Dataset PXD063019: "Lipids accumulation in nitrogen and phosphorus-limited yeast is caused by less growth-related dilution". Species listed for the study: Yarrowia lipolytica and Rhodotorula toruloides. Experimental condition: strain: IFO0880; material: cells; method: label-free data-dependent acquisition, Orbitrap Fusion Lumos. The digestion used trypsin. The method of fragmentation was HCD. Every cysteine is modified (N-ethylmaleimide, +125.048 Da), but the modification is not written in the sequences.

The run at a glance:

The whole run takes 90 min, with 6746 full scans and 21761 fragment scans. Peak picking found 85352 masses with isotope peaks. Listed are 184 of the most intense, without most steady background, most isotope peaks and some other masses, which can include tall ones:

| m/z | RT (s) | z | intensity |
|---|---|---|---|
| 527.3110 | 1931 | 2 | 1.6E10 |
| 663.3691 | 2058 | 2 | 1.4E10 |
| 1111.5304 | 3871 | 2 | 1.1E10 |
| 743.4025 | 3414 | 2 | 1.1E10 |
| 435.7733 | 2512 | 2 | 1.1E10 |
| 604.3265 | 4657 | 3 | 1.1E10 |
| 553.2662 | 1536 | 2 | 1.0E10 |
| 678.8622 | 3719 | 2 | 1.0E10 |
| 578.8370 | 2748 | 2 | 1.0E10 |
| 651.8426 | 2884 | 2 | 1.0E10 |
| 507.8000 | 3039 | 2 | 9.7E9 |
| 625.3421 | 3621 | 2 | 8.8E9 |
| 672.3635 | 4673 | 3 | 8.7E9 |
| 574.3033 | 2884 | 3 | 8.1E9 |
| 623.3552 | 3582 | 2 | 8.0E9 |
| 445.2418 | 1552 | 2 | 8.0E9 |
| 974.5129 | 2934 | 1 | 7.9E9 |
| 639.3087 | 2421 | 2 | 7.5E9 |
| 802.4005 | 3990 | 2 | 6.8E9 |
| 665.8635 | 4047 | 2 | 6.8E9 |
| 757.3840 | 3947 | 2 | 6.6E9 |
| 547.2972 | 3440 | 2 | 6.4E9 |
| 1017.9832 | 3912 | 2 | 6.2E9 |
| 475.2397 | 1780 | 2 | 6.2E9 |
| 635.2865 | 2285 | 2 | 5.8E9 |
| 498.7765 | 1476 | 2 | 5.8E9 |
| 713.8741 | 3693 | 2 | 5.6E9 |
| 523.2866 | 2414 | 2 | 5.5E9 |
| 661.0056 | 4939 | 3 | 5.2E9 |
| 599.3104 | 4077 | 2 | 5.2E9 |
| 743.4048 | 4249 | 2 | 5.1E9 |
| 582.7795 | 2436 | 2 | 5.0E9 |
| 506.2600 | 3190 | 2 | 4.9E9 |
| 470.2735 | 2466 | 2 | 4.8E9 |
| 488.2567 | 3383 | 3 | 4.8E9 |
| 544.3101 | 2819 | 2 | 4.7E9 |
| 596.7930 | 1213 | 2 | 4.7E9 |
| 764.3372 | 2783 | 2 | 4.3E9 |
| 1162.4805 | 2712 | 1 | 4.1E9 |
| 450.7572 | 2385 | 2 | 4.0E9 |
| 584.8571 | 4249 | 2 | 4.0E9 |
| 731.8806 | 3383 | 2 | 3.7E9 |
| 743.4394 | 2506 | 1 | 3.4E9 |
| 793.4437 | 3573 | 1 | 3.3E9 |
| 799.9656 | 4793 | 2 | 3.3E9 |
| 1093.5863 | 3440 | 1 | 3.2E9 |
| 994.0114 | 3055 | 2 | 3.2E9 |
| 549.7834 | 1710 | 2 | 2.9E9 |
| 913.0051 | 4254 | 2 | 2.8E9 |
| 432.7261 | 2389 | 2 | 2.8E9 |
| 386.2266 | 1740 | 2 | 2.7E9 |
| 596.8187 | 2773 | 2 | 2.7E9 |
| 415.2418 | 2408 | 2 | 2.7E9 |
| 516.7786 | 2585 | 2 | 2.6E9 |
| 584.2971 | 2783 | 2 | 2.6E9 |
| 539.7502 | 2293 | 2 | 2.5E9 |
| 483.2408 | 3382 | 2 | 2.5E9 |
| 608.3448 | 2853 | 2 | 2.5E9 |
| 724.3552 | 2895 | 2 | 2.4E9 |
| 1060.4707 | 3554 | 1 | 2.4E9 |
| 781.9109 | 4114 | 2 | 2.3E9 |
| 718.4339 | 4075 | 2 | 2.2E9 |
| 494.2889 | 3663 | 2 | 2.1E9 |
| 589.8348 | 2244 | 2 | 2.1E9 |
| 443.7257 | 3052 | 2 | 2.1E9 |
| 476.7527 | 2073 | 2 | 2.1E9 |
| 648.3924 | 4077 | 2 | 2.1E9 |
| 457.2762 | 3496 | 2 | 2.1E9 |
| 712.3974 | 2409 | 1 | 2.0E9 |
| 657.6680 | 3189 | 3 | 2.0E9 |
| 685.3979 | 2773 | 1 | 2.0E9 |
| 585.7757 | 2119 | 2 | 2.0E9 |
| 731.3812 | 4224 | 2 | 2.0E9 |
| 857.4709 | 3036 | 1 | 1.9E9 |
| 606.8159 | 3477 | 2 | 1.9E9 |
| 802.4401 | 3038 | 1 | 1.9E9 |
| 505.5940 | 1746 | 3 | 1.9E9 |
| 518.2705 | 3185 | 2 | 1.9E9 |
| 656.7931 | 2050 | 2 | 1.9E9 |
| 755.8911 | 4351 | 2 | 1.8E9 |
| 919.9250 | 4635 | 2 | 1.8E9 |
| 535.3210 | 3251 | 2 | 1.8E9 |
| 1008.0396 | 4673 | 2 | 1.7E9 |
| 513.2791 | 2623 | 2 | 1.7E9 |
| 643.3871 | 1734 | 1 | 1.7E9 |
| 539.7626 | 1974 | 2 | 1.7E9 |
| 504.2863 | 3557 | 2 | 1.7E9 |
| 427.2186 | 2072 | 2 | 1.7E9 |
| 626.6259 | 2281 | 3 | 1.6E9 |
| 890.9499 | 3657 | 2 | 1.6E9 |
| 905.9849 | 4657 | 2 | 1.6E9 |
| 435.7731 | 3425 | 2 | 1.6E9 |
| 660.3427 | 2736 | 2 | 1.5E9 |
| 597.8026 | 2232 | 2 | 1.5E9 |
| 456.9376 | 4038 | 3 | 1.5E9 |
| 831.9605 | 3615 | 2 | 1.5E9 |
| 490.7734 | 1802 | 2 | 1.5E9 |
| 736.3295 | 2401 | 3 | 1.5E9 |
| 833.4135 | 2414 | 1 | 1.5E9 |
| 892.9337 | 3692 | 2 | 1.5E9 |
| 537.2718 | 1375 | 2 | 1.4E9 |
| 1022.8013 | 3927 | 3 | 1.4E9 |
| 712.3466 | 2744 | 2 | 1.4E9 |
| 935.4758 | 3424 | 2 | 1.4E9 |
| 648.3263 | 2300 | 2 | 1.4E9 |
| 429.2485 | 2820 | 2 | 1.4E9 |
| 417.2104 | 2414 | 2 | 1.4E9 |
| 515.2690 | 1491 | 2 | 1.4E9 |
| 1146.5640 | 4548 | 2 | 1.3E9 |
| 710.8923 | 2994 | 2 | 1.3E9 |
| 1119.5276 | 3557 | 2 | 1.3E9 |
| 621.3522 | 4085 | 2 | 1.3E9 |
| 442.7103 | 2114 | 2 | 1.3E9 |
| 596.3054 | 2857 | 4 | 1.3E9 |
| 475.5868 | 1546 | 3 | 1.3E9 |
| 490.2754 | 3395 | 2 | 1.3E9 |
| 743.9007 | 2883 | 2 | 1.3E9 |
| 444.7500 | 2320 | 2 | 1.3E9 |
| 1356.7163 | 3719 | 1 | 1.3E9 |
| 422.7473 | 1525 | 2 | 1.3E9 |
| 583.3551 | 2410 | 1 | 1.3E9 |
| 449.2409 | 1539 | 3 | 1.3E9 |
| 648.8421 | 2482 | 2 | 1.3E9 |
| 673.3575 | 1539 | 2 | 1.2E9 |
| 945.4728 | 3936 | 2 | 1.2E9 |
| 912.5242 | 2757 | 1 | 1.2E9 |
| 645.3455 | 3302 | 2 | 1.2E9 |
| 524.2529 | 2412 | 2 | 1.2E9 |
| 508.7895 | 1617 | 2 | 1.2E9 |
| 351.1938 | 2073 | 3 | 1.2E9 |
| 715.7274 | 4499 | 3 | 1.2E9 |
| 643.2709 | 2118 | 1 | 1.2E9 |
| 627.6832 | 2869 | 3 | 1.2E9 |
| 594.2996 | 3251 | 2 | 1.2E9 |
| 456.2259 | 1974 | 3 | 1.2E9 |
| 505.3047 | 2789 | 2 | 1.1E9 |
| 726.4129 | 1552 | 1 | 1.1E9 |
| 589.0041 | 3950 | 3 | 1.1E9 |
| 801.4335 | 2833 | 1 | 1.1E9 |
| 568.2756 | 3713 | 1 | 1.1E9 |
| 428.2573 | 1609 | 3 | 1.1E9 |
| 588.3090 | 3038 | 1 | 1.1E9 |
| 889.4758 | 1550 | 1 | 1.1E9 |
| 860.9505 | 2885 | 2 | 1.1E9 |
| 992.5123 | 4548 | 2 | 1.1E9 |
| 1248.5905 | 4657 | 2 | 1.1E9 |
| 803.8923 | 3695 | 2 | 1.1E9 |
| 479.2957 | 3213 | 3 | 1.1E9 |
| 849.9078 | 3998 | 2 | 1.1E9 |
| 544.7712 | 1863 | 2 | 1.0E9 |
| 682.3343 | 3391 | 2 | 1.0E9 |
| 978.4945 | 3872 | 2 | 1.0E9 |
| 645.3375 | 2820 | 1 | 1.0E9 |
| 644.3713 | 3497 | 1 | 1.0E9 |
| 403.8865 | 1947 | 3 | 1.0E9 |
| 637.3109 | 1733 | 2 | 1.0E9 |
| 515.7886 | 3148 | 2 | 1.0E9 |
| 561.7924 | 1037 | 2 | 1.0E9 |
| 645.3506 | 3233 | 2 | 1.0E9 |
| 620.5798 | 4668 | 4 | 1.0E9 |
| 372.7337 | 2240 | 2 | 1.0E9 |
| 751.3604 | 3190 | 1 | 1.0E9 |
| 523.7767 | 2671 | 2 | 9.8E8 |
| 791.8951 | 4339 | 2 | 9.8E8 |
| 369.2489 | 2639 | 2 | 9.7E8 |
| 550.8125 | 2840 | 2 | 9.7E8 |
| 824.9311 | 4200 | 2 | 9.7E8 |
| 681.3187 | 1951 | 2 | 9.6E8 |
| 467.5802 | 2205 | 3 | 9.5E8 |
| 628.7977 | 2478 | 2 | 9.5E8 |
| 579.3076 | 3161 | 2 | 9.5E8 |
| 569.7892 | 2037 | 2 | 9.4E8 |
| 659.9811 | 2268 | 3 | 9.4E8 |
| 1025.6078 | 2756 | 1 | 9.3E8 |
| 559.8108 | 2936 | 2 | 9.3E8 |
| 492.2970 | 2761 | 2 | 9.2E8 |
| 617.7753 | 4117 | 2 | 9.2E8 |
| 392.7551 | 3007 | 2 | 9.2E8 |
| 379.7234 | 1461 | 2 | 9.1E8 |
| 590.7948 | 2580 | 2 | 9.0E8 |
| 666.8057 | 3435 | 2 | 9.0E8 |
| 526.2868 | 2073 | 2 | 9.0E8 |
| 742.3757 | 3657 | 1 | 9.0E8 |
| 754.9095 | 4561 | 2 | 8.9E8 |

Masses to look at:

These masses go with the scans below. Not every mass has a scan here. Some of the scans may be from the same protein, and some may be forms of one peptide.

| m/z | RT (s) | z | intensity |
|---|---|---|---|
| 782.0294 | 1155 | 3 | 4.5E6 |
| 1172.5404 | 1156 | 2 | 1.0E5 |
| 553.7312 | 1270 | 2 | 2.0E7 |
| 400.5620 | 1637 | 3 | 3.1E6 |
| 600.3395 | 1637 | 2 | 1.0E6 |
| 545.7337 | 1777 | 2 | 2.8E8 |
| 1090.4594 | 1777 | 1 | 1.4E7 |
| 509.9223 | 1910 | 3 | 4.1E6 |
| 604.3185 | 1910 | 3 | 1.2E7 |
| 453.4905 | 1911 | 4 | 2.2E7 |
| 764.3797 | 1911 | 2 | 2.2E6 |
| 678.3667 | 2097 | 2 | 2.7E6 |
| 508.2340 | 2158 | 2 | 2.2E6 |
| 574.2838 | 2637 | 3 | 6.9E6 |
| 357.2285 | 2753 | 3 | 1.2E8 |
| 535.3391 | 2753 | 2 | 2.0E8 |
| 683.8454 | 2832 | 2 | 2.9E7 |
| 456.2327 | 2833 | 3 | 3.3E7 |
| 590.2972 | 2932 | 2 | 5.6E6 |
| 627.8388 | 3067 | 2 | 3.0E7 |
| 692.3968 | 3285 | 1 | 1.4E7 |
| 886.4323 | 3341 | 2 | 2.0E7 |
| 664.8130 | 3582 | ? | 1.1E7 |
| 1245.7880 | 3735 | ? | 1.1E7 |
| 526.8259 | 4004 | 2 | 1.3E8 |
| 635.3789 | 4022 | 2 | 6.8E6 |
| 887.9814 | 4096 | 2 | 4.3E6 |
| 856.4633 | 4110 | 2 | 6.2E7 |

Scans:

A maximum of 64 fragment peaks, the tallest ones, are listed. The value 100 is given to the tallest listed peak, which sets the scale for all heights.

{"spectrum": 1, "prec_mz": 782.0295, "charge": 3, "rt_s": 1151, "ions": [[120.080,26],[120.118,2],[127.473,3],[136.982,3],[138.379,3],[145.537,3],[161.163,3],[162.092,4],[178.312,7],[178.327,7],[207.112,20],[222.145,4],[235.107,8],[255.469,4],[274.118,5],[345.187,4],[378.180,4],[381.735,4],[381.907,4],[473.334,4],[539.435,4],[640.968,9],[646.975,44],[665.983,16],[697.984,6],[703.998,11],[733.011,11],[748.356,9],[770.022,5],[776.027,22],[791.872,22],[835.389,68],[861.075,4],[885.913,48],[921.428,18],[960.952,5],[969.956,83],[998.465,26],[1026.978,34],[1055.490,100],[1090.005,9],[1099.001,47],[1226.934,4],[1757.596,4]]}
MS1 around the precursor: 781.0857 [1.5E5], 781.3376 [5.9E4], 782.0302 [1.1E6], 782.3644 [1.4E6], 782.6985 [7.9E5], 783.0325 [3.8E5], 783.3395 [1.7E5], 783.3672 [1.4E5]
Interpreted peaks: imm F at 120.080, a(2) at 207.112, b(2) at 235.107, b(3)-H2O at 274.118, y(6)++ at 345.187, y(23)+++ at 703.998, y(15)++ at 748.356, p-H2O+++ at 776.027, y(16)++ at 791.872, y(17)++ at 835.389, y(18)++ at 885.913, y(19)++ at 921.428, y(20)-H2O++ at 960.952, y(20)++ at 969.956, y(21)++ at 998.465, y(22)++ at 1026.978, y(23)++ at 1055.490, y(24)-H2O++ at 1090.005, y(24)++ at 1099.001
Top candidate: FSGGGPATSSSASQGSTTSPSSSRR
Estimated confidence: fairly high
Also possible: nothing close
From: Cystathionine beta-lyase (FGENESH: predicted gene_1.343, A0A0K3C736)

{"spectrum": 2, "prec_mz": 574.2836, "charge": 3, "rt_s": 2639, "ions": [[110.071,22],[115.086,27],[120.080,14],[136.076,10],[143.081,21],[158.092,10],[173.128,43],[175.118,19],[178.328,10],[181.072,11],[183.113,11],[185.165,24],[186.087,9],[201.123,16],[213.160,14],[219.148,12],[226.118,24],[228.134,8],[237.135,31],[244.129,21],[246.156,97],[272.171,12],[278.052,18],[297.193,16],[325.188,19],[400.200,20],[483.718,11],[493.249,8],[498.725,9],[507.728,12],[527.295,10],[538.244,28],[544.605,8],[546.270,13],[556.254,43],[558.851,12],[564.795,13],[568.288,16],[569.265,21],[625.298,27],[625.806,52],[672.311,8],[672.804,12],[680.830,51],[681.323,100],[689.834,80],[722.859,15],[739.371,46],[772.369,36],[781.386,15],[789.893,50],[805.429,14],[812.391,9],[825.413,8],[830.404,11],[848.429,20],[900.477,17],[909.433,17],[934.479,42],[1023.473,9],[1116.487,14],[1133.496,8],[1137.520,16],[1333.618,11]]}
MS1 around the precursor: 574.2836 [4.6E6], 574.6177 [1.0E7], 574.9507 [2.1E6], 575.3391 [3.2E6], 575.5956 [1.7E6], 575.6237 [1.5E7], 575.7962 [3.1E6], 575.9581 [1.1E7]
Interpreted peaks: imm H at 110.071, a(2) at 115.086, imm F at 120.080, imm Y at 136.076, b(2) at 143.081, y(1)-NH3 at 158.092, y(1) at 175.118, b(3)-H2O at 226.118, b(3) at 244.129, y(2) at 246.156, b(4)-H2O at 325.188, y(12)+++ at 493.249, p-H2O+++ at 568.288, y(9)++ at 569.265, y(5) at 625.298, y(10)++ at 625.806, b(12)++ at 680.830, y(11)-NH3++ at 681.323, y(11)++ at 689.834, y(12)++ at 739.371, y(6) at 772.369, y(13)-NH3++ at 781.386, y(13)++ at 789.893, y(14)++ at 825.413, y(7) at 909.433, y(8) at 1023.473, y(9) at 1137.520
Top candidate: AATVQLNNHFYTDAR
Estimated confidence: high
Also possible: nothing close
From: RHTO0S04e09758g1_1 (RHTO0S_04e09758g, A0A061AQ89)

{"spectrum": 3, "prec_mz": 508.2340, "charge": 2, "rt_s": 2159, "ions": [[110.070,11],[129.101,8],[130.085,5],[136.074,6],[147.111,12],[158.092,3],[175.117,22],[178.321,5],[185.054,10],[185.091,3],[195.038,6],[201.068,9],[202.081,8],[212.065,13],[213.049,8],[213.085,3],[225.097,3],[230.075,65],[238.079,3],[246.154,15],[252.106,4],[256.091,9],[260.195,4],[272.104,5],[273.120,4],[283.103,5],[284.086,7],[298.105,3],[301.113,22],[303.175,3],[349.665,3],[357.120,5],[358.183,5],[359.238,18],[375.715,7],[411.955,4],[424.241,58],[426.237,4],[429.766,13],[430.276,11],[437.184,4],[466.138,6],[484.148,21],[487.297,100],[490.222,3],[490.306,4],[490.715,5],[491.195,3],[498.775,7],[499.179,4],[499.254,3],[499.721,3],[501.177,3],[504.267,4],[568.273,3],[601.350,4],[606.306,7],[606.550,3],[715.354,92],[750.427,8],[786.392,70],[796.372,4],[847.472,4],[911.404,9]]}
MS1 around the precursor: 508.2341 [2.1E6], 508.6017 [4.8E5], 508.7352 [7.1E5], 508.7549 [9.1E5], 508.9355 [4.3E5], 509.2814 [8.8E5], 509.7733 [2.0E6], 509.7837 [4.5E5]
Interpreted peaks: y(1)-NH3 at 158.092, y(1) at 175.117, a(2) at 202.081, b(2)-H2O at 212.065, b(2)-NH3 at 213.049, b(2) at 230.075, y(2) at 246.154, a(3) at 273.120, b(3)-H2O at 283.103, b(3)-NH3 at 284.086, b(3) at 301.113, y(6)-NH3++ at 349.665, int ACG at 357.120, y(6)++ at 358.183, y(3) at 359.238, y(4) at 430.276, y(5) at 487.297, p-NH3++ at 499.721, y(6) at 715.354, y(7) at 786.392
Top candidate: DNACGAIAR
Estimated confidence: high
Also possible: nothing close
From: RHTO0S04e09758g1_1 (RHTO0S_04e09758g, A0A061AQ89)

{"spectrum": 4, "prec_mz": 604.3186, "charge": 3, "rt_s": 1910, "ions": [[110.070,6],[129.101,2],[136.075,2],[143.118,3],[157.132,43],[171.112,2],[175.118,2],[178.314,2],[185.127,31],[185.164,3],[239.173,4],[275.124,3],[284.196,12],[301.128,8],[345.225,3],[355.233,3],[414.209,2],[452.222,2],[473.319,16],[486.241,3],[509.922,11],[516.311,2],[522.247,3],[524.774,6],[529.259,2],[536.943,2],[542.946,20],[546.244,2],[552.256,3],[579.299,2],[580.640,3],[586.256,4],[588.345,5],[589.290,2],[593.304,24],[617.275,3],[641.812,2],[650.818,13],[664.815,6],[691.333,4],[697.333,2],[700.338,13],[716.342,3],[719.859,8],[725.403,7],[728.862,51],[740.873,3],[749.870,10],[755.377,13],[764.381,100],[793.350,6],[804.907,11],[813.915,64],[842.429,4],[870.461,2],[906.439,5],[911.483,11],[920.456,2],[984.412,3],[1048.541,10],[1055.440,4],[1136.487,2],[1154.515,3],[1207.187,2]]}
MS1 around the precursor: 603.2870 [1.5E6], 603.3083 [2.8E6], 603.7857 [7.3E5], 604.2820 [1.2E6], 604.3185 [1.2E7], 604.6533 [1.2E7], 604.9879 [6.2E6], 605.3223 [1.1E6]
Interpreted peaks: imm H at 110.070, y(1)-H2O at 129.101, int VA-CO at 143.118, a(2) at 157.132, int VA at 171.112, b(2) at 185.127, int HH at 275.124, b(3) at 284.196, b(4) at 355.233, y(4) at 473.319, y(13)+++ at 509.922, y(8)++ at 524.774, y(14)+++ at 542.946, y(15)+++ at 580.640, y(5) at 588.345, y(9)++ at 593.304, y(10)-H2O++ at 641.812, y(10)++ at 650.818, y(12)-H2O++ at 719.859, y(6) at 725.403, y(12)++ at 728.862, y(13)-H2O++ at 755.377, y(13)++ at 764.381, y(14)-H2O++ at 804.907, y(14)++ at 813.915, y(15)++ at 870.461, y(7) at 911.483, y(8) at 1048.541
Top candidate: ALVAGVDHHWHDGIRK
Estimated confidence: high
Also possible: nothing close
From: RHTO0S04e09758g1_1 (RHTO0S_04e09758g, A0A061AQ89)

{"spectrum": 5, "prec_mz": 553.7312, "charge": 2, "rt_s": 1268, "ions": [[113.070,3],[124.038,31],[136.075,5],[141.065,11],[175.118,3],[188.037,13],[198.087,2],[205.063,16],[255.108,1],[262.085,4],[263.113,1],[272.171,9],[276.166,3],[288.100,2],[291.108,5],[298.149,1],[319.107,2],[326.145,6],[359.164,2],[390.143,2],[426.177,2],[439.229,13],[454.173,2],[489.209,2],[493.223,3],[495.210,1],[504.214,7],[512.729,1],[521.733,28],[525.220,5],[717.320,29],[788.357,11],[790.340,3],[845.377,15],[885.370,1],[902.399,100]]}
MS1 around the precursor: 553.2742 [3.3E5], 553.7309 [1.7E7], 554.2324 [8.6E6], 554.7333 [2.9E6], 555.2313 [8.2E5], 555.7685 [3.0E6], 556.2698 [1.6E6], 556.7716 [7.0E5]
Interpreted peaks: imm Y at 136.075, b(2)-CH4SO at 141.065, y(1) at 175.118, b(3)-CH4SO at 198.087, b(2) at 205.063, b(4)-CH4SO at 255.108, b(3) at 262.085, y(2) at 276.166, b(4) at 319.107, b(5)-CH4SO at 326.145, y(5)++ at 359.164, b(5) at 390.143, y(3) at 439.229, b(6)-CH4SO at 489.209, y(9)-CH4SO++ at 493.223, p-CH4SO++ at 521.733, y(9)++ at 525.220, y(5) at 717.320, y(6) at 788.357, y(7) at 845.377, y(8)-NH3 at 885.370, y(8) at 902.399
Top candidate: GM(ox)GGAYDYTR
Estimated confidence: high
Also possible: nothing close
From: Cystathionine beta-lyase (FGENESH: predicted gene_1.343, A0A0K3C736)

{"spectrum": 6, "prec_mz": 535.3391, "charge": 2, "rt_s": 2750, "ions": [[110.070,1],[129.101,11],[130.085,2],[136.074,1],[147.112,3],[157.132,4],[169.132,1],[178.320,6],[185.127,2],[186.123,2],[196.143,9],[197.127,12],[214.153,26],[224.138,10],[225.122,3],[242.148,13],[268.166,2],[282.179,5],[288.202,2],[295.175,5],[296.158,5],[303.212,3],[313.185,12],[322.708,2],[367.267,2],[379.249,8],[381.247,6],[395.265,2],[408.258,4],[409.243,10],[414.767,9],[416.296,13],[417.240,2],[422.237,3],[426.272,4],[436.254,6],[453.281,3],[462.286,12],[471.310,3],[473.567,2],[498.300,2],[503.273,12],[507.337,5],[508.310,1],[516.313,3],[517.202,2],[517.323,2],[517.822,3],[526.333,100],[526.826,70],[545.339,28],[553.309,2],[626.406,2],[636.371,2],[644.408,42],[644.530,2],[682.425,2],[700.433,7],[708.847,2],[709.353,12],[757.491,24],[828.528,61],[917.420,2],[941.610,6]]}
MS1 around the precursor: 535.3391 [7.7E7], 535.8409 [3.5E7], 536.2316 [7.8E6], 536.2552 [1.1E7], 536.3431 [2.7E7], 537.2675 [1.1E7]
Interpreted peaks: y(1)-H2O at 129.101, y(1)-NH3 at 130.085, y(1) at 147.112, int LA-CO at 157.132, int LA at 185.127, a(2) at 214.153, b(2)-H2O at 224.138, b(2)-NH3 at 225.122, b(2) at 242.148, b(3)-H2O at 295.175, b(3)-NH3 at 296.158, y(2) at 303.212, b(3) at 313.185, y(5)++ at 322.708, y(6)++ at 379.249, b(4)-H2O at 408.258, b(4)-NH3 at 409.243, y(7)++ at 414.767, y(3) at 416.296, b(4) at 426.272, b(8)-H2O++ at 453.281, b(8)++ at 462.286, y(8)++ at 471.310, int VELR at 498.300, b(5)-NH3 at 508.310, p-H2O++ at 526.333, p-NH3++ at 526.826, y(4) at 545.339, b(6)-H2O at 636.371, y(5) at 644.408, y(6) at 757.491, y(7) at 828.528, y(8) at 941.610
Top candidate: QLALVELRK
Estimated confidence: high
Also possible: nothing close
From: RHTO0S04e09758g1_1 (RHTO0S_04e09758g, A0A061AQ89)

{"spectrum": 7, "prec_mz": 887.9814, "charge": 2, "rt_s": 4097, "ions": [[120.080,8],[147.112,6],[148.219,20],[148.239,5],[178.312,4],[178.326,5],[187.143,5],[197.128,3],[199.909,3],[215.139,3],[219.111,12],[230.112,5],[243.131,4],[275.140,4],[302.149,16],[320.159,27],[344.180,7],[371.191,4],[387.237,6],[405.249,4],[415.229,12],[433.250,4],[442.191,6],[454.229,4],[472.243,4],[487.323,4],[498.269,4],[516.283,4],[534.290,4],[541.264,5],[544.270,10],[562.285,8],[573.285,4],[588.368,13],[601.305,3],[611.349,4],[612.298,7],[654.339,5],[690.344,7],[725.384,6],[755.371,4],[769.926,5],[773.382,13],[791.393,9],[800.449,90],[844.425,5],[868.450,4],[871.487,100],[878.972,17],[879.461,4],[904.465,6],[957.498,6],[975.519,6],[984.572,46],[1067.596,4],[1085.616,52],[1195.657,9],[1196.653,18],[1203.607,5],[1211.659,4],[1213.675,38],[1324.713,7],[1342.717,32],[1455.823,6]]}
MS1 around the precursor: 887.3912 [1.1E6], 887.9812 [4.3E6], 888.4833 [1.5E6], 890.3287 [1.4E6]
Interpreted peaks: imm F at 120.080, y(1) at 147.112, int TL-CO at 187.143, int TL-H2O at 197.128, int TL at 215.139, b(2) at 219.111, int QT at 230.112, int LE at 243.131, b(3)-H2O at 302.149, b(3) at 320.159, int TLE at 344.180, int LEQ at 371.191, b(4)-H2O at 415.229, int PDTQ at 442.191, y(4) at 487.323, a(5) at 534.290, int PDTQV at 541.264, b(5)-H2O at 544.270, b(5) at 562.285, y(5) at 588.368, b(6) at 690.344, y(14)-H2O++ at 769.926, b(7)-H2O at 773.382, b(7) at 791.393, y(7) at 800.449, y(8) at 871.487, p-H2O++ at 878.972, p-NH3++ at 879.461, b(8) at 904.465, b(9)-H2O at 957.498, b(9) at 975.519, y(9) at 984.572, y(10)-H2O at 1067.596, y(10) at 1085.616, y(11)-H2O at 1195.657, y(11)-NH3 at 1196.653, y(11) at 1213.675, y(12)-H2O at 1324.713, y(12) at 1342.717
Top candidate: FATLEQTIAPDTQVIK
Estimated confidence: high
Also possible: nothing close
From: RHTO0S04e09758g1_1 (RHTO0S_04e09758g, A0A061AQ89)

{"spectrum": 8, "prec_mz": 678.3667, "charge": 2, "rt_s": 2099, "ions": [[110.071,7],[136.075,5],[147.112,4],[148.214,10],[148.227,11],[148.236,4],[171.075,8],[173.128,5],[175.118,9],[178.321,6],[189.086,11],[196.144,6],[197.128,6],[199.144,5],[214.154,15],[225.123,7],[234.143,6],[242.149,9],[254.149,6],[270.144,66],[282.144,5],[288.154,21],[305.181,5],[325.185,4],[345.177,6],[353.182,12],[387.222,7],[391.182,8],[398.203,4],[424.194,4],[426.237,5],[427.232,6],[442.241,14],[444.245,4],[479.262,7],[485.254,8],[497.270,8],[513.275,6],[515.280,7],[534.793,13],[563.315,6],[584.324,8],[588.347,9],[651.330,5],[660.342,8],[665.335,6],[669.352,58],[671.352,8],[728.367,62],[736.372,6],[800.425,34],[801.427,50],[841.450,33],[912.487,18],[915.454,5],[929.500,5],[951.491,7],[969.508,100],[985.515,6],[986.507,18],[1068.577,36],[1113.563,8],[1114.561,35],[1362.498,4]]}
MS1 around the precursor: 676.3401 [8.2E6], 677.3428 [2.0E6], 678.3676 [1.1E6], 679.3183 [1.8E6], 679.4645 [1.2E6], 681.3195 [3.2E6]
Interpreted peaks: imm H at 110.071, y(1) at 147.112, b(2)-H2O at 171.075, b(2) at 189.086, int VV at 199.144, y(2) at 234.143, int GAI at 242.149, b(3)-H2O at 270.144, b(3) at 288.154, y(3) at 305.181, b(4) at 387.222, b(5)-H2O at 426.237, y(4) at 442.241, b(5) at 444.245, y(11)++ at 485.254, b(6)-H2O at 497.270, y(5) at 513.275, b(6) at 515.280, y(12)++ at 534.793, y(7) at 671.352, y(8) at 728.367, y(9) at 841.450, y(10) at 912.487, y(11)-H2O at 951.491, y(11) at 969.508, y(12) at 1068.577
Top candidate: STVVGAIGSAAHASK
Estimated confidence: high
Also possible: nothing close
From: RHTO0S04e09758g1_1 (RHTO0S_04e09758g, A0A061AQ89)

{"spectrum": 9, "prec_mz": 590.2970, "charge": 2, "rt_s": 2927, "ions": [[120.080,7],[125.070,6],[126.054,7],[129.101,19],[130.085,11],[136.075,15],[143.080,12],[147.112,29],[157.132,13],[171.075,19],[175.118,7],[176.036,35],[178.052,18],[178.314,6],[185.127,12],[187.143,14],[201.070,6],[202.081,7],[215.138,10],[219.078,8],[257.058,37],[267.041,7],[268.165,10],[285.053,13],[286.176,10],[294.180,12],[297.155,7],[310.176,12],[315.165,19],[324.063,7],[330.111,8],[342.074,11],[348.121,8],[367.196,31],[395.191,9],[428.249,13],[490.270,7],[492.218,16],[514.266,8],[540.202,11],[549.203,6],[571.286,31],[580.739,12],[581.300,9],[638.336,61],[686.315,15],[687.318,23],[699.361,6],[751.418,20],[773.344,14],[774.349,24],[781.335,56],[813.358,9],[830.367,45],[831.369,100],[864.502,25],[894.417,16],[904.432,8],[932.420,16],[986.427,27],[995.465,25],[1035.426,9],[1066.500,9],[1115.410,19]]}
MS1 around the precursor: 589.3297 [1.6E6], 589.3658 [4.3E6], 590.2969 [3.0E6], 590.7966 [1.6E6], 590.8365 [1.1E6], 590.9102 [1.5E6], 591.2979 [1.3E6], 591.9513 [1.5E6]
Interpreted peaks: imm F at 120.080, y(1)-H2O at 129.101, y(1)-NH3 at 130.085, y(1) at 147.112, a(2) at 157.132, b(2) at 185.127, b(3)-H2O at 268.165, b(3) at 286.176, y(2) at 294.180, y(7) at 781.335, y(8) at 894.417, y(9) at 995.465, y(10) at 1066.500
Top candidate: LATLGEDADFK
Estimated confidence: high
Also possible: nothing close
From: Cystathionine beta-lyase (FGENESH: predicted gene_1.343, A0A0K3C736)

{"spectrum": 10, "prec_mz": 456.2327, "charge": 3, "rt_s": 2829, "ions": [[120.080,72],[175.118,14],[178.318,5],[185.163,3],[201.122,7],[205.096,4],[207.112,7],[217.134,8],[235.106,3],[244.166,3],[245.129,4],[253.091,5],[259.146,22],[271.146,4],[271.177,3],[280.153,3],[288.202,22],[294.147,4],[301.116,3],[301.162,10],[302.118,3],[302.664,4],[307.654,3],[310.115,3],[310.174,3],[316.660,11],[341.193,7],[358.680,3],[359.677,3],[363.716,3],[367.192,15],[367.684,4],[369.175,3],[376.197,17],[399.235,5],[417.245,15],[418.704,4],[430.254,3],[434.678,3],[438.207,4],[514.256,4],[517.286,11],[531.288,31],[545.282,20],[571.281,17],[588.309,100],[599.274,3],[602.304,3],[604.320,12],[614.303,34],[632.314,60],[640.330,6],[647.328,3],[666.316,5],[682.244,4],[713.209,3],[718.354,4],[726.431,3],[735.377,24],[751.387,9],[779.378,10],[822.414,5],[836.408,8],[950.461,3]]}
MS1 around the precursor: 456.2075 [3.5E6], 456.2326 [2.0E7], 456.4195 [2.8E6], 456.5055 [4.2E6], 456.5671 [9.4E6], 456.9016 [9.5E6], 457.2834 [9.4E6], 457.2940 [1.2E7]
Interpreted peaks: imm F at 120.080, y(1) at 175.118, int FG at 205.096, int FS-CO at 207.112, int PF-CO at 217.134, int FS at 235.106, int PF at 245.129, y(2)-NH3 at 271.177, y(2) at 288.202, int GNE at 301.116, b(3) at 301.162, b(6)-H2O++ at 307.654, b(6)++ at 316.660, y(6)-NH3++ at 359.677, y(3)-H2O at 399.235, y(3) at 417.245, b(8)++ at 418.704, y(4)-NH3 at 514.256, a(5) at 517.286, y(4) at 531.288, b(5) at 545.282, y(5)-NH3 at 571.281, y(5) at 588.309, a(6) at 604.320, b(6)-H2O at 614.303, b(6) at 632.314, y(11)++ at 640.330, y(6)-NH3 at 718.354, y(6) at 735.377, a(7) at 751.387, b(7) at 779.378, y(7) at 822.414, b(8) at 836.408
Top candidate: SGRPFSFGNELR
Estimated confidence: high
Also possible: nothing close
From: Alpha-1,3/1,6-mannosyltransferase ALG2 (AAT19DRAFT_10095, A0A2S9ZZR1)

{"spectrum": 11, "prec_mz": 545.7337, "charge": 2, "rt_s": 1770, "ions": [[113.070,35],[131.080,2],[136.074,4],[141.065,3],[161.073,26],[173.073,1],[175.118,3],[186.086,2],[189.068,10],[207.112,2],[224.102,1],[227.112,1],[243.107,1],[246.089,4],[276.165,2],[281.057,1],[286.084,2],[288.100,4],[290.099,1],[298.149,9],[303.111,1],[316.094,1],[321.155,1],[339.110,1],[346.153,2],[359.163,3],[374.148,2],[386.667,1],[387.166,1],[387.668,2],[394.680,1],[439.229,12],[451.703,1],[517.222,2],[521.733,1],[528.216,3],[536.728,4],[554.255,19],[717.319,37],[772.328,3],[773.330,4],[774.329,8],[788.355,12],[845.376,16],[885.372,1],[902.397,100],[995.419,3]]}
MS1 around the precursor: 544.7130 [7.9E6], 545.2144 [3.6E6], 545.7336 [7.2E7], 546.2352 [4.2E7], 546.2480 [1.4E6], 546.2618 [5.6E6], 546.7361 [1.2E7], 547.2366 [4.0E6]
Against scan 5, the neutral mass is about 15.99 Da lighter. The peaks in common include that scan's y(1), y(2), y(3), y(5), y(5)++, y(6), y(7) and y(8). Shifted by that mass, divided by the ion's charge: that scan's b(2) to 189.068, b(3) to 246.089, b(4) to 303.111, b(5) to 374.148, y(9)++ to 517.222.
Interpreted peaks: imm Y at 136.074, a(2) at 161.073, y(1) at 175.118, int GGA at 186.086, b(2) at 189.068, b(3) at 246.089, y(2) at 276.165, b(4) at 303.111, a(5) at 346.153, y(5)++ at 359.163, b(5) at 374.148, y(6)++ at 394.680, y(3) at 439.229, y(8)++ at 451.703, y(9)++ at 517.222, p-H2O++ at 536.728, y(4) at 554.255, y(5) at 717.319, y(6) at 788.355, y(7) at 845.376, y(8)-NH3 at 885.372, y(8) at 902.397
Top candidate: GMGGAYDYTR
Estimated confidence: high
Also possible: nothing close
From: Cystathionine beta-lyase (FGENESH: predicted gene_1.343, A0A0K3C736)

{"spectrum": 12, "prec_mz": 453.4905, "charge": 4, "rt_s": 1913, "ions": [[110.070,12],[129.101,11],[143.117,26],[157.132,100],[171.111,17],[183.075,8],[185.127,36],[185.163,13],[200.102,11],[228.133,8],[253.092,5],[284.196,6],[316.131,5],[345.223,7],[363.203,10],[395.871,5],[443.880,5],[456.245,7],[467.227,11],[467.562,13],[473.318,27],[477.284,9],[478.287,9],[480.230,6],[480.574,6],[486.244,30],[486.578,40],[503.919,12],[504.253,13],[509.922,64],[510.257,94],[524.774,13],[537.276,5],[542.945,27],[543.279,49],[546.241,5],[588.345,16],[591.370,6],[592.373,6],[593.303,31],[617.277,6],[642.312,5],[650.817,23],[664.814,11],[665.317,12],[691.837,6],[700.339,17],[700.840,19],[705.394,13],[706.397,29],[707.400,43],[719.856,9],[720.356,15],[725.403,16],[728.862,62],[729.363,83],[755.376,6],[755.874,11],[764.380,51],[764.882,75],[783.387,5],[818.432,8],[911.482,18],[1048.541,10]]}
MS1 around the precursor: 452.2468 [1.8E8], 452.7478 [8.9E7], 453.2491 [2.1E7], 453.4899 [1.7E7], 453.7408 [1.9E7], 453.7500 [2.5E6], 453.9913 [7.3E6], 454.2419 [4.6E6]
The same neutral mass as scan 4, at another charge and at about the same time. The peaks in common include that scan's y(8), y(8)++, y(9)++, y(10)++, y(12)++, y(13)++, y(13)+++ and y(14)+++.
Interpreted peaks: imm H at 110.070, y(1)-H2O at 129.101, int VA-CO at 143.117, a(2) at 157.132, int VA at 171.111, b(2) at 185.127, int VAG at 228.133, int DH at 253.092, b(3) at 284.196, y(6)++ at 363.203, y(9)+++ at 395.871, y(7)++ at 456.245, y(4) at 473.318, y(12)+++ at 486.244, y(12)+++ iso1 at 486.578, y(13)+++ at 509.922, y(13)+++ iso1 at 510.257, y(8)++ at 524.774, y(14)+++ at 542.945, y(14)+++ iso1 at 543.279, y(5) at 588.345, y(9)++ at 593.303, y(10)++ at 650.817, y(11)-NH3++ at 691.837, y(12)-H2O++ at 719.856, y(12)-H2O++ iso1 at 720.356, y(6) at 725.403, y(12)++ at 728.862, y(12)++ iso1 at 729.363, y(13)-H2O++ at 755.376, y(13)-H2O++ iso1 at 755.874, y(13)++ at 764.380, y(13)++ iso1 at 764.882, y(7) at 911.482, y(8) at 1048.541
Top candidate: ALVAGVDHHWHDGIRK
Estimated confidence: high
Also possible: nothing close
From: RHTO0S04e09758g1_1 (RHTO0S_04e09758g, A0A061AQ89)

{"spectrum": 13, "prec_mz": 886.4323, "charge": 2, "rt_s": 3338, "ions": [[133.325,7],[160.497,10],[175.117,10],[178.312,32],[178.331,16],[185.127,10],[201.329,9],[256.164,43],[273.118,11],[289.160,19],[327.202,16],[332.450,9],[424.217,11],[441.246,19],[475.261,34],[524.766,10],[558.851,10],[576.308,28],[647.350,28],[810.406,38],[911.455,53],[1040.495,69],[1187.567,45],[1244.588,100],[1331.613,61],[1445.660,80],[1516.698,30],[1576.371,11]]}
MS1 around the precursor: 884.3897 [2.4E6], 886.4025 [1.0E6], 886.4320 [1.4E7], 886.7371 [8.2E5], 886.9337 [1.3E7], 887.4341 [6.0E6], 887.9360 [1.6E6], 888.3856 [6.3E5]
Interpreted peaks: y(1) at 175.117, int AL at 185.127, b(3) at 256.164, int ANS at 273.118, y(3) at 289.160, b(4) at 327.202, b(5)-NH3 at 424.217, b(5) at 441.246, y(5) at 475.261, y(6) at 576.308, y(7) at 647.350, y(8) at 810.406, y(9) at 911.455, y(10) at 1040.495, y(11) at 1187.567, y(12) at 1244.588, y(13) at 1331.613, y(14) at 1445.660, y(15) at 1516.698
Top candidate: AALANSGFETYATSVGGR
Estimated confidence: high
Also possible: nothing close
From: Cystathionine beta-lyase (FGENESH: predicted gene_1.343, A0A0K3C736)

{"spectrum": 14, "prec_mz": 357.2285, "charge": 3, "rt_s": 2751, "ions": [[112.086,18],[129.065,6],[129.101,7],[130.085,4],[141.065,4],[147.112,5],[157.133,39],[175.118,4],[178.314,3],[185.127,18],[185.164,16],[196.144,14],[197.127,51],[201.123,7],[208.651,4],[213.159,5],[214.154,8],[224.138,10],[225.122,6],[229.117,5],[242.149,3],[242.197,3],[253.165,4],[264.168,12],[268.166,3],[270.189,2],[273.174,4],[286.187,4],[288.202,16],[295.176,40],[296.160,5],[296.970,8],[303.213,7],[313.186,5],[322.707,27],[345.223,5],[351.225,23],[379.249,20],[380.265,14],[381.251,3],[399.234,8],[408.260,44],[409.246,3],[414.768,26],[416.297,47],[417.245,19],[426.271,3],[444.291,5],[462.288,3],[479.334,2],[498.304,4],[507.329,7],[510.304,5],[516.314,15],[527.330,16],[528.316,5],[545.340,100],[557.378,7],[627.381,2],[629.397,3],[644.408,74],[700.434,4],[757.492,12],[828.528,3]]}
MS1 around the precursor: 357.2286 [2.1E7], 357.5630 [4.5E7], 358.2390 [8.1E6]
The same neutral mass as scan 6, in a different charge state and at about the same time. Recurring here: that scan's y(3), y(4), y(5), y(5)++, y(6), y(6)++, y(7) and y(7)++.
Interpreted peaks: imm R-NH3 at 112.086, y(1)-H2O at 129.101, y(1)-NH3 at 130.085, y(1) at 147.112, int LA-CO at 157.133, int LA at 185.127, int LV-CO at 185.164, int VE-CO at 201.123, y(3)++ at 208.651, int LV at 213.159, a(2) at 214.154, b(2)-H2O at 224.138, b(2)-NH3 at 225.122, int VE at 229.117, b(2) at 242.149, y(4)-H2O++ at 264.168, y(4)++ at 273.174, y(2)-NH3 at 286.187, b(3)-H2O at 295.176, b(3)-NH3 at 296.160, y(2) at 303.213, b(3) at 313.186, y(5)++ at 322.707, p-H2O+++ at 351.225, y(6)++ at 379.249, int ELR at 399.234, b(4)-H2O at 408.260, b(4)-NH3 at 409.246, y(7)++ at 414.768, y(3) at 416.297, b(4) at 426.271, b(8)++ at 462.288, int VELR at 498.304, b(5)-H2O at 507.329, y(4)-H2O at 527.330, y(4)-NH3 at 528.316, y(4) at 545.340, y(5)-NH3 at 627.381, y(5) at 644.408, y(6) at 757.492, y(7) at 828.528
Top candidate: QLALVELRK
Estimated confidence: high
Also possible: nothing close
From: RHTO0S04e09758g1_1 (RHTO0S_04e09758g, A0A061AQ89)

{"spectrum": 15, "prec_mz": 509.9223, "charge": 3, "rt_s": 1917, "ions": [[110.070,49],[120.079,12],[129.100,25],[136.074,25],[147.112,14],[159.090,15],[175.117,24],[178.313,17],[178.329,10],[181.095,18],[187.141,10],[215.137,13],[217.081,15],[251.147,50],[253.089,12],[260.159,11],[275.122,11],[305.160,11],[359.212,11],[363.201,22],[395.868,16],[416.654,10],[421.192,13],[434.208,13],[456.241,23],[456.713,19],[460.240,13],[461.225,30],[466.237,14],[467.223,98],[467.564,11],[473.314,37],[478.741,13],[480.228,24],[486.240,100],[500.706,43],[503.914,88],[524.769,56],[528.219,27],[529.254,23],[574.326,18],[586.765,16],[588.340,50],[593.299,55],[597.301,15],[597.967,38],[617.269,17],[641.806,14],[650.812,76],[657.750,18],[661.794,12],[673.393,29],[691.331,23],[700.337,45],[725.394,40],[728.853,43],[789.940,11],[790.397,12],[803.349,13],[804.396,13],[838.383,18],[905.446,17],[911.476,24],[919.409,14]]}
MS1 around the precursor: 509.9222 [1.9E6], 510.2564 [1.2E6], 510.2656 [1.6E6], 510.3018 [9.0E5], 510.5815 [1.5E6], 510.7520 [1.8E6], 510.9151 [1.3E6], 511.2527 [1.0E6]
Compared with scan 12, the neutral mass is about 283.19 Da lighter. The two peak together, so the shorter may have broken off the longer in the ion source. Shared peaks include that scan's y(6)++, y(7), y(7)++, y(8)++, y(9)++, y(10)++, y(12)++ and y(12)+++.
Interpreted peaks: imm H at 110.070, y(1)-H2O at 129.100, y(1) at 147.112, imm W at 159.090, int DH at 253.089, int HH at 275.122, y(6)++ at 363.201, y(10)+++ at 434.208, y(7)++ at 456.241, y(4) at 473.314, y(12)+++ at 486.240, p-H2O+++ at 503.914, y(8)++ at 524.769, b(9)++ at 528.219, y(5) at 588.340, y(9)++ at 593.299, b(6) at 617.269, y(10)-H2O++ at 641.806, y(10)++ at 650.812, b(12)++ at 691.331, y(11)++ at 700.337, y(6) at 725.394, y(12)++ at 728.853, b(7) at 803.349, y(7) at 911.476
Top candidate: AGVDHHWHDGIRK
Estimated confidence: high
Also possible: nothing close
From: RHTO0S04e09758g1_1 (RHTO0S_04e09758g, A0A061AQ89)

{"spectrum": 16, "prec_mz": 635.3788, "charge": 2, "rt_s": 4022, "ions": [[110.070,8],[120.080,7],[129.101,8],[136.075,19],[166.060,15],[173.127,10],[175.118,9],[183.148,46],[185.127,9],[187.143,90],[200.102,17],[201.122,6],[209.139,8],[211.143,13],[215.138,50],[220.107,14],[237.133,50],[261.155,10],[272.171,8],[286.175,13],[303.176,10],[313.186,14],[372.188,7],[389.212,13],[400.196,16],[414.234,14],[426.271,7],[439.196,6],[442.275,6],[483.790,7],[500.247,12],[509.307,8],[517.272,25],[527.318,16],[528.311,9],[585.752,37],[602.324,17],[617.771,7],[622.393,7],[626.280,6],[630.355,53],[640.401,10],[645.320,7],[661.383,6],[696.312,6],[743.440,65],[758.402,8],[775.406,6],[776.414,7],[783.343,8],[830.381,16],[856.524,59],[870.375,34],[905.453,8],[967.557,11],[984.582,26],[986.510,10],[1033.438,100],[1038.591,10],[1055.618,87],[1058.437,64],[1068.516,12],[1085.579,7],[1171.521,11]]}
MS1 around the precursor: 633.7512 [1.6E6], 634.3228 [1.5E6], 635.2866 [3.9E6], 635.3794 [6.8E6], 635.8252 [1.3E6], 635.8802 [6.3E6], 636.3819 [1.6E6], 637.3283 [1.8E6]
Interpreted peaks: y(1)-H2O at 129.101, a(2) at 187.143, b(2) at 215.138, y(2) at 261.155, b(3) at 286.175, int IAQ at 313.186, b(4) at 414.234, y(8)-H2O++ at 483.790, y(9)++ at 528.311, y(7) at 856.524, y(8)-NH3 at 967.557, y(8) at 984.582, y(9)-NH3 at 1038.591, y(9) at 1055.618
Top candidate: TIAQEKIPKNK
Estimated confidence: low
Also possible: nothing close
From: Uncharacterized protein (B0I71DRAFT_171493, A0A1H6Q9R5, Yarrowia lipolytica), if the peptide is right
Probable second peptide in the scan: VHYSSMFDAGR (2+, m/z 635.29): y(1) at 175.118, b(2) at 237.133, y(3) at 303.176, b(3) at 400.196, y(6) at 696.312, y(7) at 783.343, y(8) at 870.375, y(9) at 1033.438

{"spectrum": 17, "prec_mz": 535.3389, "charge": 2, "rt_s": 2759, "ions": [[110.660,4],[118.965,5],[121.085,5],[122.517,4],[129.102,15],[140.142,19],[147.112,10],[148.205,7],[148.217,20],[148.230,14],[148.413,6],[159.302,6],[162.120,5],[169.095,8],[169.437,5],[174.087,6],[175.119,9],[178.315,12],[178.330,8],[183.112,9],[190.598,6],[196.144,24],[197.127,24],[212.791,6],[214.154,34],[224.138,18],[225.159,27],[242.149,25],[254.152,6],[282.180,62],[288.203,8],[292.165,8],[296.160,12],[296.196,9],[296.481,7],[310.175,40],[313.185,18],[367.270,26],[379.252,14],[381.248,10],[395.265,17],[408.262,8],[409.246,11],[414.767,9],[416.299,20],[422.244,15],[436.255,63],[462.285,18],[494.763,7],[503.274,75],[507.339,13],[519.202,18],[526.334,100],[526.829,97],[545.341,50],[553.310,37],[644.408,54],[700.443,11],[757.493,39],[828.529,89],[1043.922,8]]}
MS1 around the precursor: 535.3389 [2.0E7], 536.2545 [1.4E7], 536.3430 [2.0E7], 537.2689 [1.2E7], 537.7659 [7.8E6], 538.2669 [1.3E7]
Same precursor as scan 6 and at about the same time. The peaks in common include scan 6's y(1), y(3), y(4), y(5), y(6), y(6)++, y(7) and y(7)++.
Interpreted peaks: y(1)-H2O at 129.102, y(1) at 147.112, a(2) at 214.154, b(2)-H2O at 224.138, b(2) at 242.149, b(3)-NH3 at 296.160, b(3) at 313.185, y(6)++ at 379.252, b(4)-H2O at 408.262, b(4)-NH3 at 409.246, y(7)++ at 414.767, y(3) at 416.299, b(8)++ at 462.285, b(5)-H2O at 507.339, p-H2O++ at 526.334, p-NH3++ at 526.829, y(4) at 545.341, y(5) at 644.408, y(6) at 757.493, y(7) at 828.529
Top candidate: QLALVELRK
Estimated confidence: high
Also possible: nothing close
From: RHTO0S04e09758g1_1 (RHTO0S_04e09758g, A0A061AQ89)

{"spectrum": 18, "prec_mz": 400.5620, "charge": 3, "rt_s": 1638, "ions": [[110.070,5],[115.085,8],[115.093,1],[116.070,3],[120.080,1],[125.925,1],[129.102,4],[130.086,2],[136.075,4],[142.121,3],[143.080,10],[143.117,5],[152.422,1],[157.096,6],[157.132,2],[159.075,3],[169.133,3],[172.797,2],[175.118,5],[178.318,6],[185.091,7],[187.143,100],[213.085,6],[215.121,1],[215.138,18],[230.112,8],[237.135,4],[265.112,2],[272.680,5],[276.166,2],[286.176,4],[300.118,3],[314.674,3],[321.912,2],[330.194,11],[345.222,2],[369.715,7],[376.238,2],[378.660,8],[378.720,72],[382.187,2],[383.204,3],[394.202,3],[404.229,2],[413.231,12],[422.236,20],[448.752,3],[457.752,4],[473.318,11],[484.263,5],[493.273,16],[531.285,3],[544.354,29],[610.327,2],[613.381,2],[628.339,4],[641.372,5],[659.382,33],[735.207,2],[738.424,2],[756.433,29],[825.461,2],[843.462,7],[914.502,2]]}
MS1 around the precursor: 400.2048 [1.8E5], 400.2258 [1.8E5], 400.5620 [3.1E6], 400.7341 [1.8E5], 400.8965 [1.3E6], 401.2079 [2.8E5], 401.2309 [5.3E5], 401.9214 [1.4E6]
Interpreted peaks: int AA-CO at 115.085, y(1)-H2O at 129.102, y(1)-NH3 at 130.086, int AA at 143.080, int SP-CO at 157.096, int AS at 159.075, int SP at 185.091, a(2) at 187.143, int PD at 213.085, b(2) at 215.138, int AAS at 230.112, y(5)++ at 272.680, b(3) at 286.176, int SPD at 300.118, y(6)++ at 330.194, y(7)-H2O++ at 369.715, y(7)++ at 378.720, y(8)-H2O++ at 413.231, y(8)++ at 422.236, y(9)-H2O++ at 448.752, y(9)++ at 457.752, y(4) at 473.318, y(10)-H2O++ at 484.263, y(10)++ at 493.273, y(5) at 544.354, int PDAGLR at 610.327, y(6)-H2O at 641.372, y(6) at 659.382, y(7)-H2O at 738.424, y(7) at 756.433, y(8)-H2O at 825.461, y(8) at 843.462, y(9) at 914.502
Top candidate: TLAASPDAGLRK
Estimated confidence: high
Also possible: nothing close
From: RHTO0S04e09758g1_1 (RHTO0S_04e09758g, A0A061AQ89)

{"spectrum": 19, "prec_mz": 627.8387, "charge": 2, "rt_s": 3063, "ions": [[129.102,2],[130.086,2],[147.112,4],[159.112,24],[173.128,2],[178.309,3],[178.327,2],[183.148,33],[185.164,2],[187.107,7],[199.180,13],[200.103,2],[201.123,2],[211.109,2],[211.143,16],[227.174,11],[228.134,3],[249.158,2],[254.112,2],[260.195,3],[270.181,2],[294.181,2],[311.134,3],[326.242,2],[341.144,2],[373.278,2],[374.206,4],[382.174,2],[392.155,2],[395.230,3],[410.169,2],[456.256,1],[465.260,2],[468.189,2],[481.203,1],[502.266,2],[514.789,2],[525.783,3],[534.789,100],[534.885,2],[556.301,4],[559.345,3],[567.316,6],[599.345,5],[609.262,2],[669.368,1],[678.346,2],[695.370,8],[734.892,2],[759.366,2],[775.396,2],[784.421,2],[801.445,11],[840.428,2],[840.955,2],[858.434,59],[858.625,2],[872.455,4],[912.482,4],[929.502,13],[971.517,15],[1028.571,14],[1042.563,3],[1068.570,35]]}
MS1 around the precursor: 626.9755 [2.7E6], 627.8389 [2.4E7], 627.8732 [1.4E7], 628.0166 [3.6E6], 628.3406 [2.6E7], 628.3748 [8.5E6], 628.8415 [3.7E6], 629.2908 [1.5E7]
Interpreted peaks: y(1)-H2O at 129.102, y(1)-NH3 at 130.086, y(1) at 147.112, a(2) at 159.112, int PI-CO at 183.148, b(2) at 187.107, int PI at 211.143, y(2) at 294.181, int PIY at 374.206, y(3) at 395.230, int PIYQ at 502.266, y(9)-H2O++ at 525.783, y(9)++ at 534.789, y(5) at 567.316, y(6)-NH3 at 678.346, y(6) at 695.370, y(7)-H2O at 840.428, y(7) at 858.434, y(8) at 971.517, y(9) at 1068.570
Top candidate: SVPIYQTATFK
Estimated confidence: high
Also possible: nothing close
From: Cystathionine beta-lyase (FGENESH: predicted gene_1.343, A0A0K3C736)

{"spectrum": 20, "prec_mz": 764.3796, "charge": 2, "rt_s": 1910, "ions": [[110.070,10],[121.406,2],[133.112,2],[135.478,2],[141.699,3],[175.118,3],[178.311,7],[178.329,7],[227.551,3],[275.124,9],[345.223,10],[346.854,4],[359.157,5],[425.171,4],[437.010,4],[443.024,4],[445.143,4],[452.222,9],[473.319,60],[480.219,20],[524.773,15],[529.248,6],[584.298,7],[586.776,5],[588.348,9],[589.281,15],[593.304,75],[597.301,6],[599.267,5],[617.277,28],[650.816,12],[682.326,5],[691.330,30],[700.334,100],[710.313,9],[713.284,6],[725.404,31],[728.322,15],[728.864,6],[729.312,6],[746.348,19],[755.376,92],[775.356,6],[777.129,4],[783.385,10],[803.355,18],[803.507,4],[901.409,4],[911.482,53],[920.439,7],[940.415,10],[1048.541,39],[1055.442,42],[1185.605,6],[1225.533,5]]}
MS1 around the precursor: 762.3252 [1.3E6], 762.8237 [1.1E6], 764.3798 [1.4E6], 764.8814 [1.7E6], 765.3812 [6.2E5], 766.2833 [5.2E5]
The same neutral mass as scan 15, at another charge and at about the same time. Shared peaks include scan 15's y(4), y(5), y(6), y(7), y(8)++, y(9)++, y(10)++ and y(12)++.
Interpreted peaks: imm H at 110.070, int HH at 275.124, a(5) at 452.222, y(4) at 473.319, b(5) at 480.219, y(8)++ at 524.773, y(9)-H2O++ at 584.298, y(5) at 588.348, a(6) at 589.281, y(9)++ at 593.304, b(6)-H2O at 599.267, b(6) at 617.277, y(10)++ at 650.816, b(12)-H2O++ at 682.326, b(12)++ at 691.330, y(6) at 725.404, y(12)++ at 728.864, p-H2O++ at 755.376, b(7) at 803.355, y(7) at 911.482, b(8) at 940.415, y(8) at 1048.541, b(9) at 1055.442, y(9) at 1185.605
Top candidate: AGVDHHWHDGIRK
Estimated confidence: high
Also possible: nothing close
From: RHTO0S04e09758g1_1 (RHTO0S_04e09758g, A0A061AQ89)

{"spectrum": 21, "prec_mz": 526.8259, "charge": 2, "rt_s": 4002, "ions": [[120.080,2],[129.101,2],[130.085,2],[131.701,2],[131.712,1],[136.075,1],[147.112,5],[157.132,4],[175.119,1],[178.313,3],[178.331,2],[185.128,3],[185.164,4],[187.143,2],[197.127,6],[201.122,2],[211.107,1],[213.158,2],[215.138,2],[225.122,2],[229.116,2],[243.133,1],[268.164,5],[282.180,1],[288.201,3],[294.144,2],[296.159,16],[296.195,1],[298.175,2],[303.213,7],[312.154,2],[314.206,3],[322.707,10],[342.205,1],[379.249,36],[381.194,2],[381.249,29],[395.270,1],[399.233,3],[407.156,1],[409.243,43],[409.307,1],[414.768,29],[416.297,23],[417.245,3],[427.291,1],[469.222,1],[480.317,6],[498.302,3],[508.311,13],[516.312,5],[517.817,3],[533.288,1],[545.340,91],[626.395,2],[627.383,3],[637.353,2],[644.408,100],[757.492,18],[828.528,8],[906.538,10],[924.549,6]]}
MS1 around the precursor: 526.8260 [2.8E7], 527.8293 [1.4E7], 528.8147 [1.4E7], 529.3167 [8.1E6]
Against scan 17, the neutral mass is about 17.03 Da lighter. Shared peaks include scan 17's y(1), y(3), y(4), y(5), y(6), y(6)++, y(7) and y(7)++. Shifted by that mass: that scan's b(2) to 225.122, b(3) to 296.159.
Interpreted peaks: y(1)-H2O at 129.101, y(1)-NH3 at 130.085, y(1) at 147.112, int LA-CO at 157.132, int LA at 185.128, int LV-CO at 185.164, a(2) at 197.127, int VE-CO at 201.122, int VE-H2O at 211.107, int LV at 213.158, int EL-CO at 215.138, b(2) at 225.122, int VE at 229.116, int EL at 243.133, a(3) at 268.164, b(3) at 296.159, y(2) at 303.213, y(5)++ at 322.707, y(6)++ at 379.249, a(4) at 381.249, int ELR at 399.233, b(4) at 409.243, y(7)++ at 414.768, y(3) at 416.297, a(5) at 480.317, int VELR at 498.302, b(5) at 508.311, p-H2O++ at 517.817, y(4) at 545.340, y(5)-H2O at 626.395, y(5)-NH3 at 627.383, b(6) at 637.353, y(5) at 644.408, y(6) at 757.492, y(7) at 828.528, b(8) at 906.538
Top candidate: (pyro)-QLALVELRK
Estimated confidence: high
Also possible: nothing close
From: RHTO0S04e09758g1_1 (RHTO0S_04e09758g, A0A061AQ89)

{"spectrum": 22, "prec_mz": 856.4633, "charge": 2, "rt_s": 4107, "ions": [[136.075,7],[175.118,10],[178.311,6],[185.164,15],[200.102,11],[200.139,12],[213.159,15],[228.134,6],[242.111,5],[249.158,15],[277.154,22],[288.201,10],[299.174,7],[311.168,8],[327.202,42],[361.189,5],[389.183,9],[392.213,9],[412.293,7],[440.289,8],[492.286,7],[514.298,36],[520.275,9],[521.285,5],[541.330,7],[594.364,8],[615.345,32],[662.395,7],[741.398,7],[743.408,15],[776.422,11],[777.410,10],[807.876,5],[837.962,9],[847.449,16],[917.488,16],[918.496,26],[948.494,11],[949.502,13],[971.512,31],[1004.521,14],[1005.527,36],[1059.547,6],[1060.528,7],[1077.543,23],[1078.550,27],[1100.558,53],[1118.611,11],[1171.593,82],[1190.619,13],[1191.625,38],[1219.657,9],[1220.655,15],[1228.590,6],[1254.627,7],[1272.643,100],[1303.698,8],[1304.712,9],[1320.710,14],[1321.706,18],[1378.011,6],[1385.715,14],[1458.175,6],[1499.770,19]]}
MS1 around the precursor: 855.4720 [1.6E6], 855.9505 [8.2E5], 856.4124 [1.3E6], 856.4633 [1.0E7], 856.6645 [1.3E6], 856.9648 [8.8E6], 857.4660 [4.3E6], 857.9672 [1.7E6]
Interpreted peaks: y(1) at 175.118, a(2) at 185.164, int NL-CO at 200.139, b(2) at 213.159, int NL at 228.134, y(2) at 288.201, b(3) at 327.202, a(4) at 412.293, b(4) at 440.289, y(4) at 514.298, b(5) at 541.330, b(6)-H2O at 594.364, y(5) at 615.345, y(6) at 743.408, p-H2O++ at 847.449, y(8) at 971.512, y(9) at 1100.558, y(10) at 1171.593, y(11)-H2O at 1254.627, y(11) at 1272.643, y(12) at 1385.715, y(13) at 1499.770
Top candidate: LVNLTAEDLQTPELR
Estimated confidence: high
Also possible: nothing close
From: Transcription factor BYE1 (AAT19DRAFT_10298, A0A2T0A0A4)

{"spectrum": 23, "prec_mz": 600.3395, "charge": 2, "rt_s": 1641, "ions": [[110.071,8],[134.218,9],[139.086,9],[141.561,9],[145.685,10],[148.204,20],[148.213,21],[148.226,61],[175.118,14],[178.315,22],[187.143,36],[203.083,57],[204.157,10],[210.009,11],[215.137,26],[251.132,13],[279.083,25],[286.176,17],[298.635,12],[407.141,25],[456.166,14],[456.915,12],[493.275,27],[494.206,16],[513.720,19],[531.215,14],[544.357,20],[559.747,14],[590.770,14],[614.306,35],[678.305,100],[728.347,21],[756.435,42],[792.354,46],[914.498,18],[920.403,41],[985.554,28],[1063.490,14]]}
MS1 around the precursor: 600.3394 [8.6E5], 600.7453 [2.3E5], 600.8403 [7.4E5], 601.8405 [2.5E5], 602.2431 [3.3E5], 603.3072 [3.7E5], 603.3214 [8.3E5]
The same neutral mass as scan 18, in a different charge state and at about the same time. Shared peaks include that scan's b(2), b(3), y(5), y(7), y(9) and y(10)++.
Interpreted peaks: a(2) at 187.143, b(2) at 215.137, b(3) at 286.176, y(10)++ at 493.275, y(5) at 544.357, y(7) at 756.435, y(9) at 914.498, y(10) at 985.554
Top candidate: TLAASPDAGLRK
Estimated confidence: fairly high
Also possible: nothing close
From: RHTO0S04e09758g1_1 (RHTO0S_04e09758g, A0A061AQ89)

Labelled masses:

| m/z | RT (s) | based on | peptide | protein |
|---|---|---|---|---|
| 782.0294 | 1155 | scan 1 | FSGGGPATSSSASQGSTTSPSSSRR | Cystathionine beta-lyase (A0A0K3C736) |
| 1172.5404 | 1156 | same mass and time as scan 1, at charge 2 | FSGGGPATSSSASQGSTTSPSSSRR | Cystathionine beta-lyase (A0A0K3C736) |
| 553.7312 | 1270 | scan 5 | GM(ox)GGAYDYTR | Cystathionine beta-lyase (A0A0K3C736) |
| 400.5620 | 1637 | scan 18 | TLAASPDAGLRK | RHTO0S04e09758g1_1 (A0A061AQ89) |
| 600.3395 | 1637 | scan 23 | TLAASPDAGLRK | RHTO0S04e09758g1_1 (A0A061AQ89) |
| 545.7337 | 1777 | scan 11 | GMGGAYDYTR | Cystathionine beta-lyase (A0A0K3C736) |
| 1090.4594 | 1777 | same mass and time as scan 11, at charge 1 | GMGGAYDYTR | Cystathionine beta-lyase (A0A0K3C736) |
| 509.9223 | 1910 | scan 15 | AGVDHHWHDGIRK | RHTO0S04e09758g1_1 (A0A061AQ89) |
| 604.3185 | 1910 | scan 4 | ALVAGVDHHWHDGIRK | RHTO0S04e09758g1_1 (A0A061AQ89) |
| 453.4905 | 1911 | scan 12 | ALVAGVDHHWHDGIRK | RHTO0S04e09758g1_1 (A0A061AQ89) |
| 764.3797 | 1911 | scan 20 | AGVDHHWHDGIRK | RHTO0S04e09758g1_1 (A0A061AQ89) |
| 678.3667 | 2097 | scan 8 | STVVGAIGSAAHASK | RHTO0S04e09758g1_1 (A0A061AQ89) |
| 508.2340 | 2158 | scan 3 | DNACGAIAR | RHTO0S04e09758g1_1 (A0A061AQ89) |
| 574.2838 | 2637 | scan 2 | AATVQLNNHFYTDAR | RHTO0S04e09758g1_1 (A0A061AQ89) |
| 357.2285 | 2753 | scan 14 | QLALVELRK | RHTO0S04e09758g1_1 (A0A061AQ89) |
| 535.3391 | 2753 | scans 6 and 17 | QLALVELRK | RHTO0S04e09758g1_1 (A0A061AQ89) |
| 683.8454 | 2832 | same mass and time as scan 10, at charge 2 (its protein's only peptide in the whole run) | SGRPFSFGNELR | Alpha-1,3/1,6-mannosyltransferase ALG2 (A0A2S9ZZR1) (rests on one peptide) |
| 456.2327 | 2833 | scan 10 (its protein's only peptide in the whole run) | SGRPFSFGNELR | Alpha-1,3/1,6-mannosyltransferase ALG2 (A0A2S9ZZR1) (rests on one peptide) |
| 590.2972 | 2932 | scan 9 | LATLGEDADFK | Cystathionine beta-lyase (A0A0K3C736) |
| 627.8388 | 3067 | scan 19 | SVPIYQTATFK | Cystathionine beta-lyase (A0A0K3C736) |
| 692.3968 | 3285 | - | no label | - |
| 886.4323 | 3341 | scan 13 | AALANSGFETYATSVGGR | Cystathionine beta-lyase (A0A0K3C736) |
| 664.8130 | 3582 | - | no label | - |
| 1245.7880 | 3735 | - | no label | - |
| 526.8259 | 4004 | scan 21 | (pyro)-QLALVELRK | RHTO0S04e09758g1_1 (A0A061AQ89) |
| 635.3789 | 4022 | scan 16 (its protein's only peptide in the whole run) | TIAQEKIPKNK (uncertain) | Uncharacterized protein (A0A1H6Q9R5), if the peptide is right (rests on one peptide) |
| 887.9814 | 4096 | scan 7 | FATLEQTIAPDTQVIK | RHTO0S04e09758g1_1 (A0A061AQ89) |
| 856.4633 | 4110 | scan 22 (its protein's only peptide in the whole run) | LVNLTAEDLQTPELR | Transcription factor BYE1 (A0A2T0A0A4) (rests on one peptide) |

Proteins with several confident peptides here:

- Scans 1, 5, 9, 11, 13 and 19: 5 peptides of Cystathionine beta-lyase (FGENESH: predicted gene_1.343, A0A0K3C736). These scans cover residues 56-76, 827-844, 1114-1124 and 2018-2042 of its 2165 residues.
- Scans 2, 3, 4, 6, 7, 8, 12, 14, 15, 17, 18, 20, 21 and 23: 8 peptides of RHTO0S04e09758g1_1 (RHTO0S_04e09758g, A0A061AQ89). These scans cover residues 11-41, 60-68, 363-374, 495-509, 701-716 and 971-979 of its 1096 residues.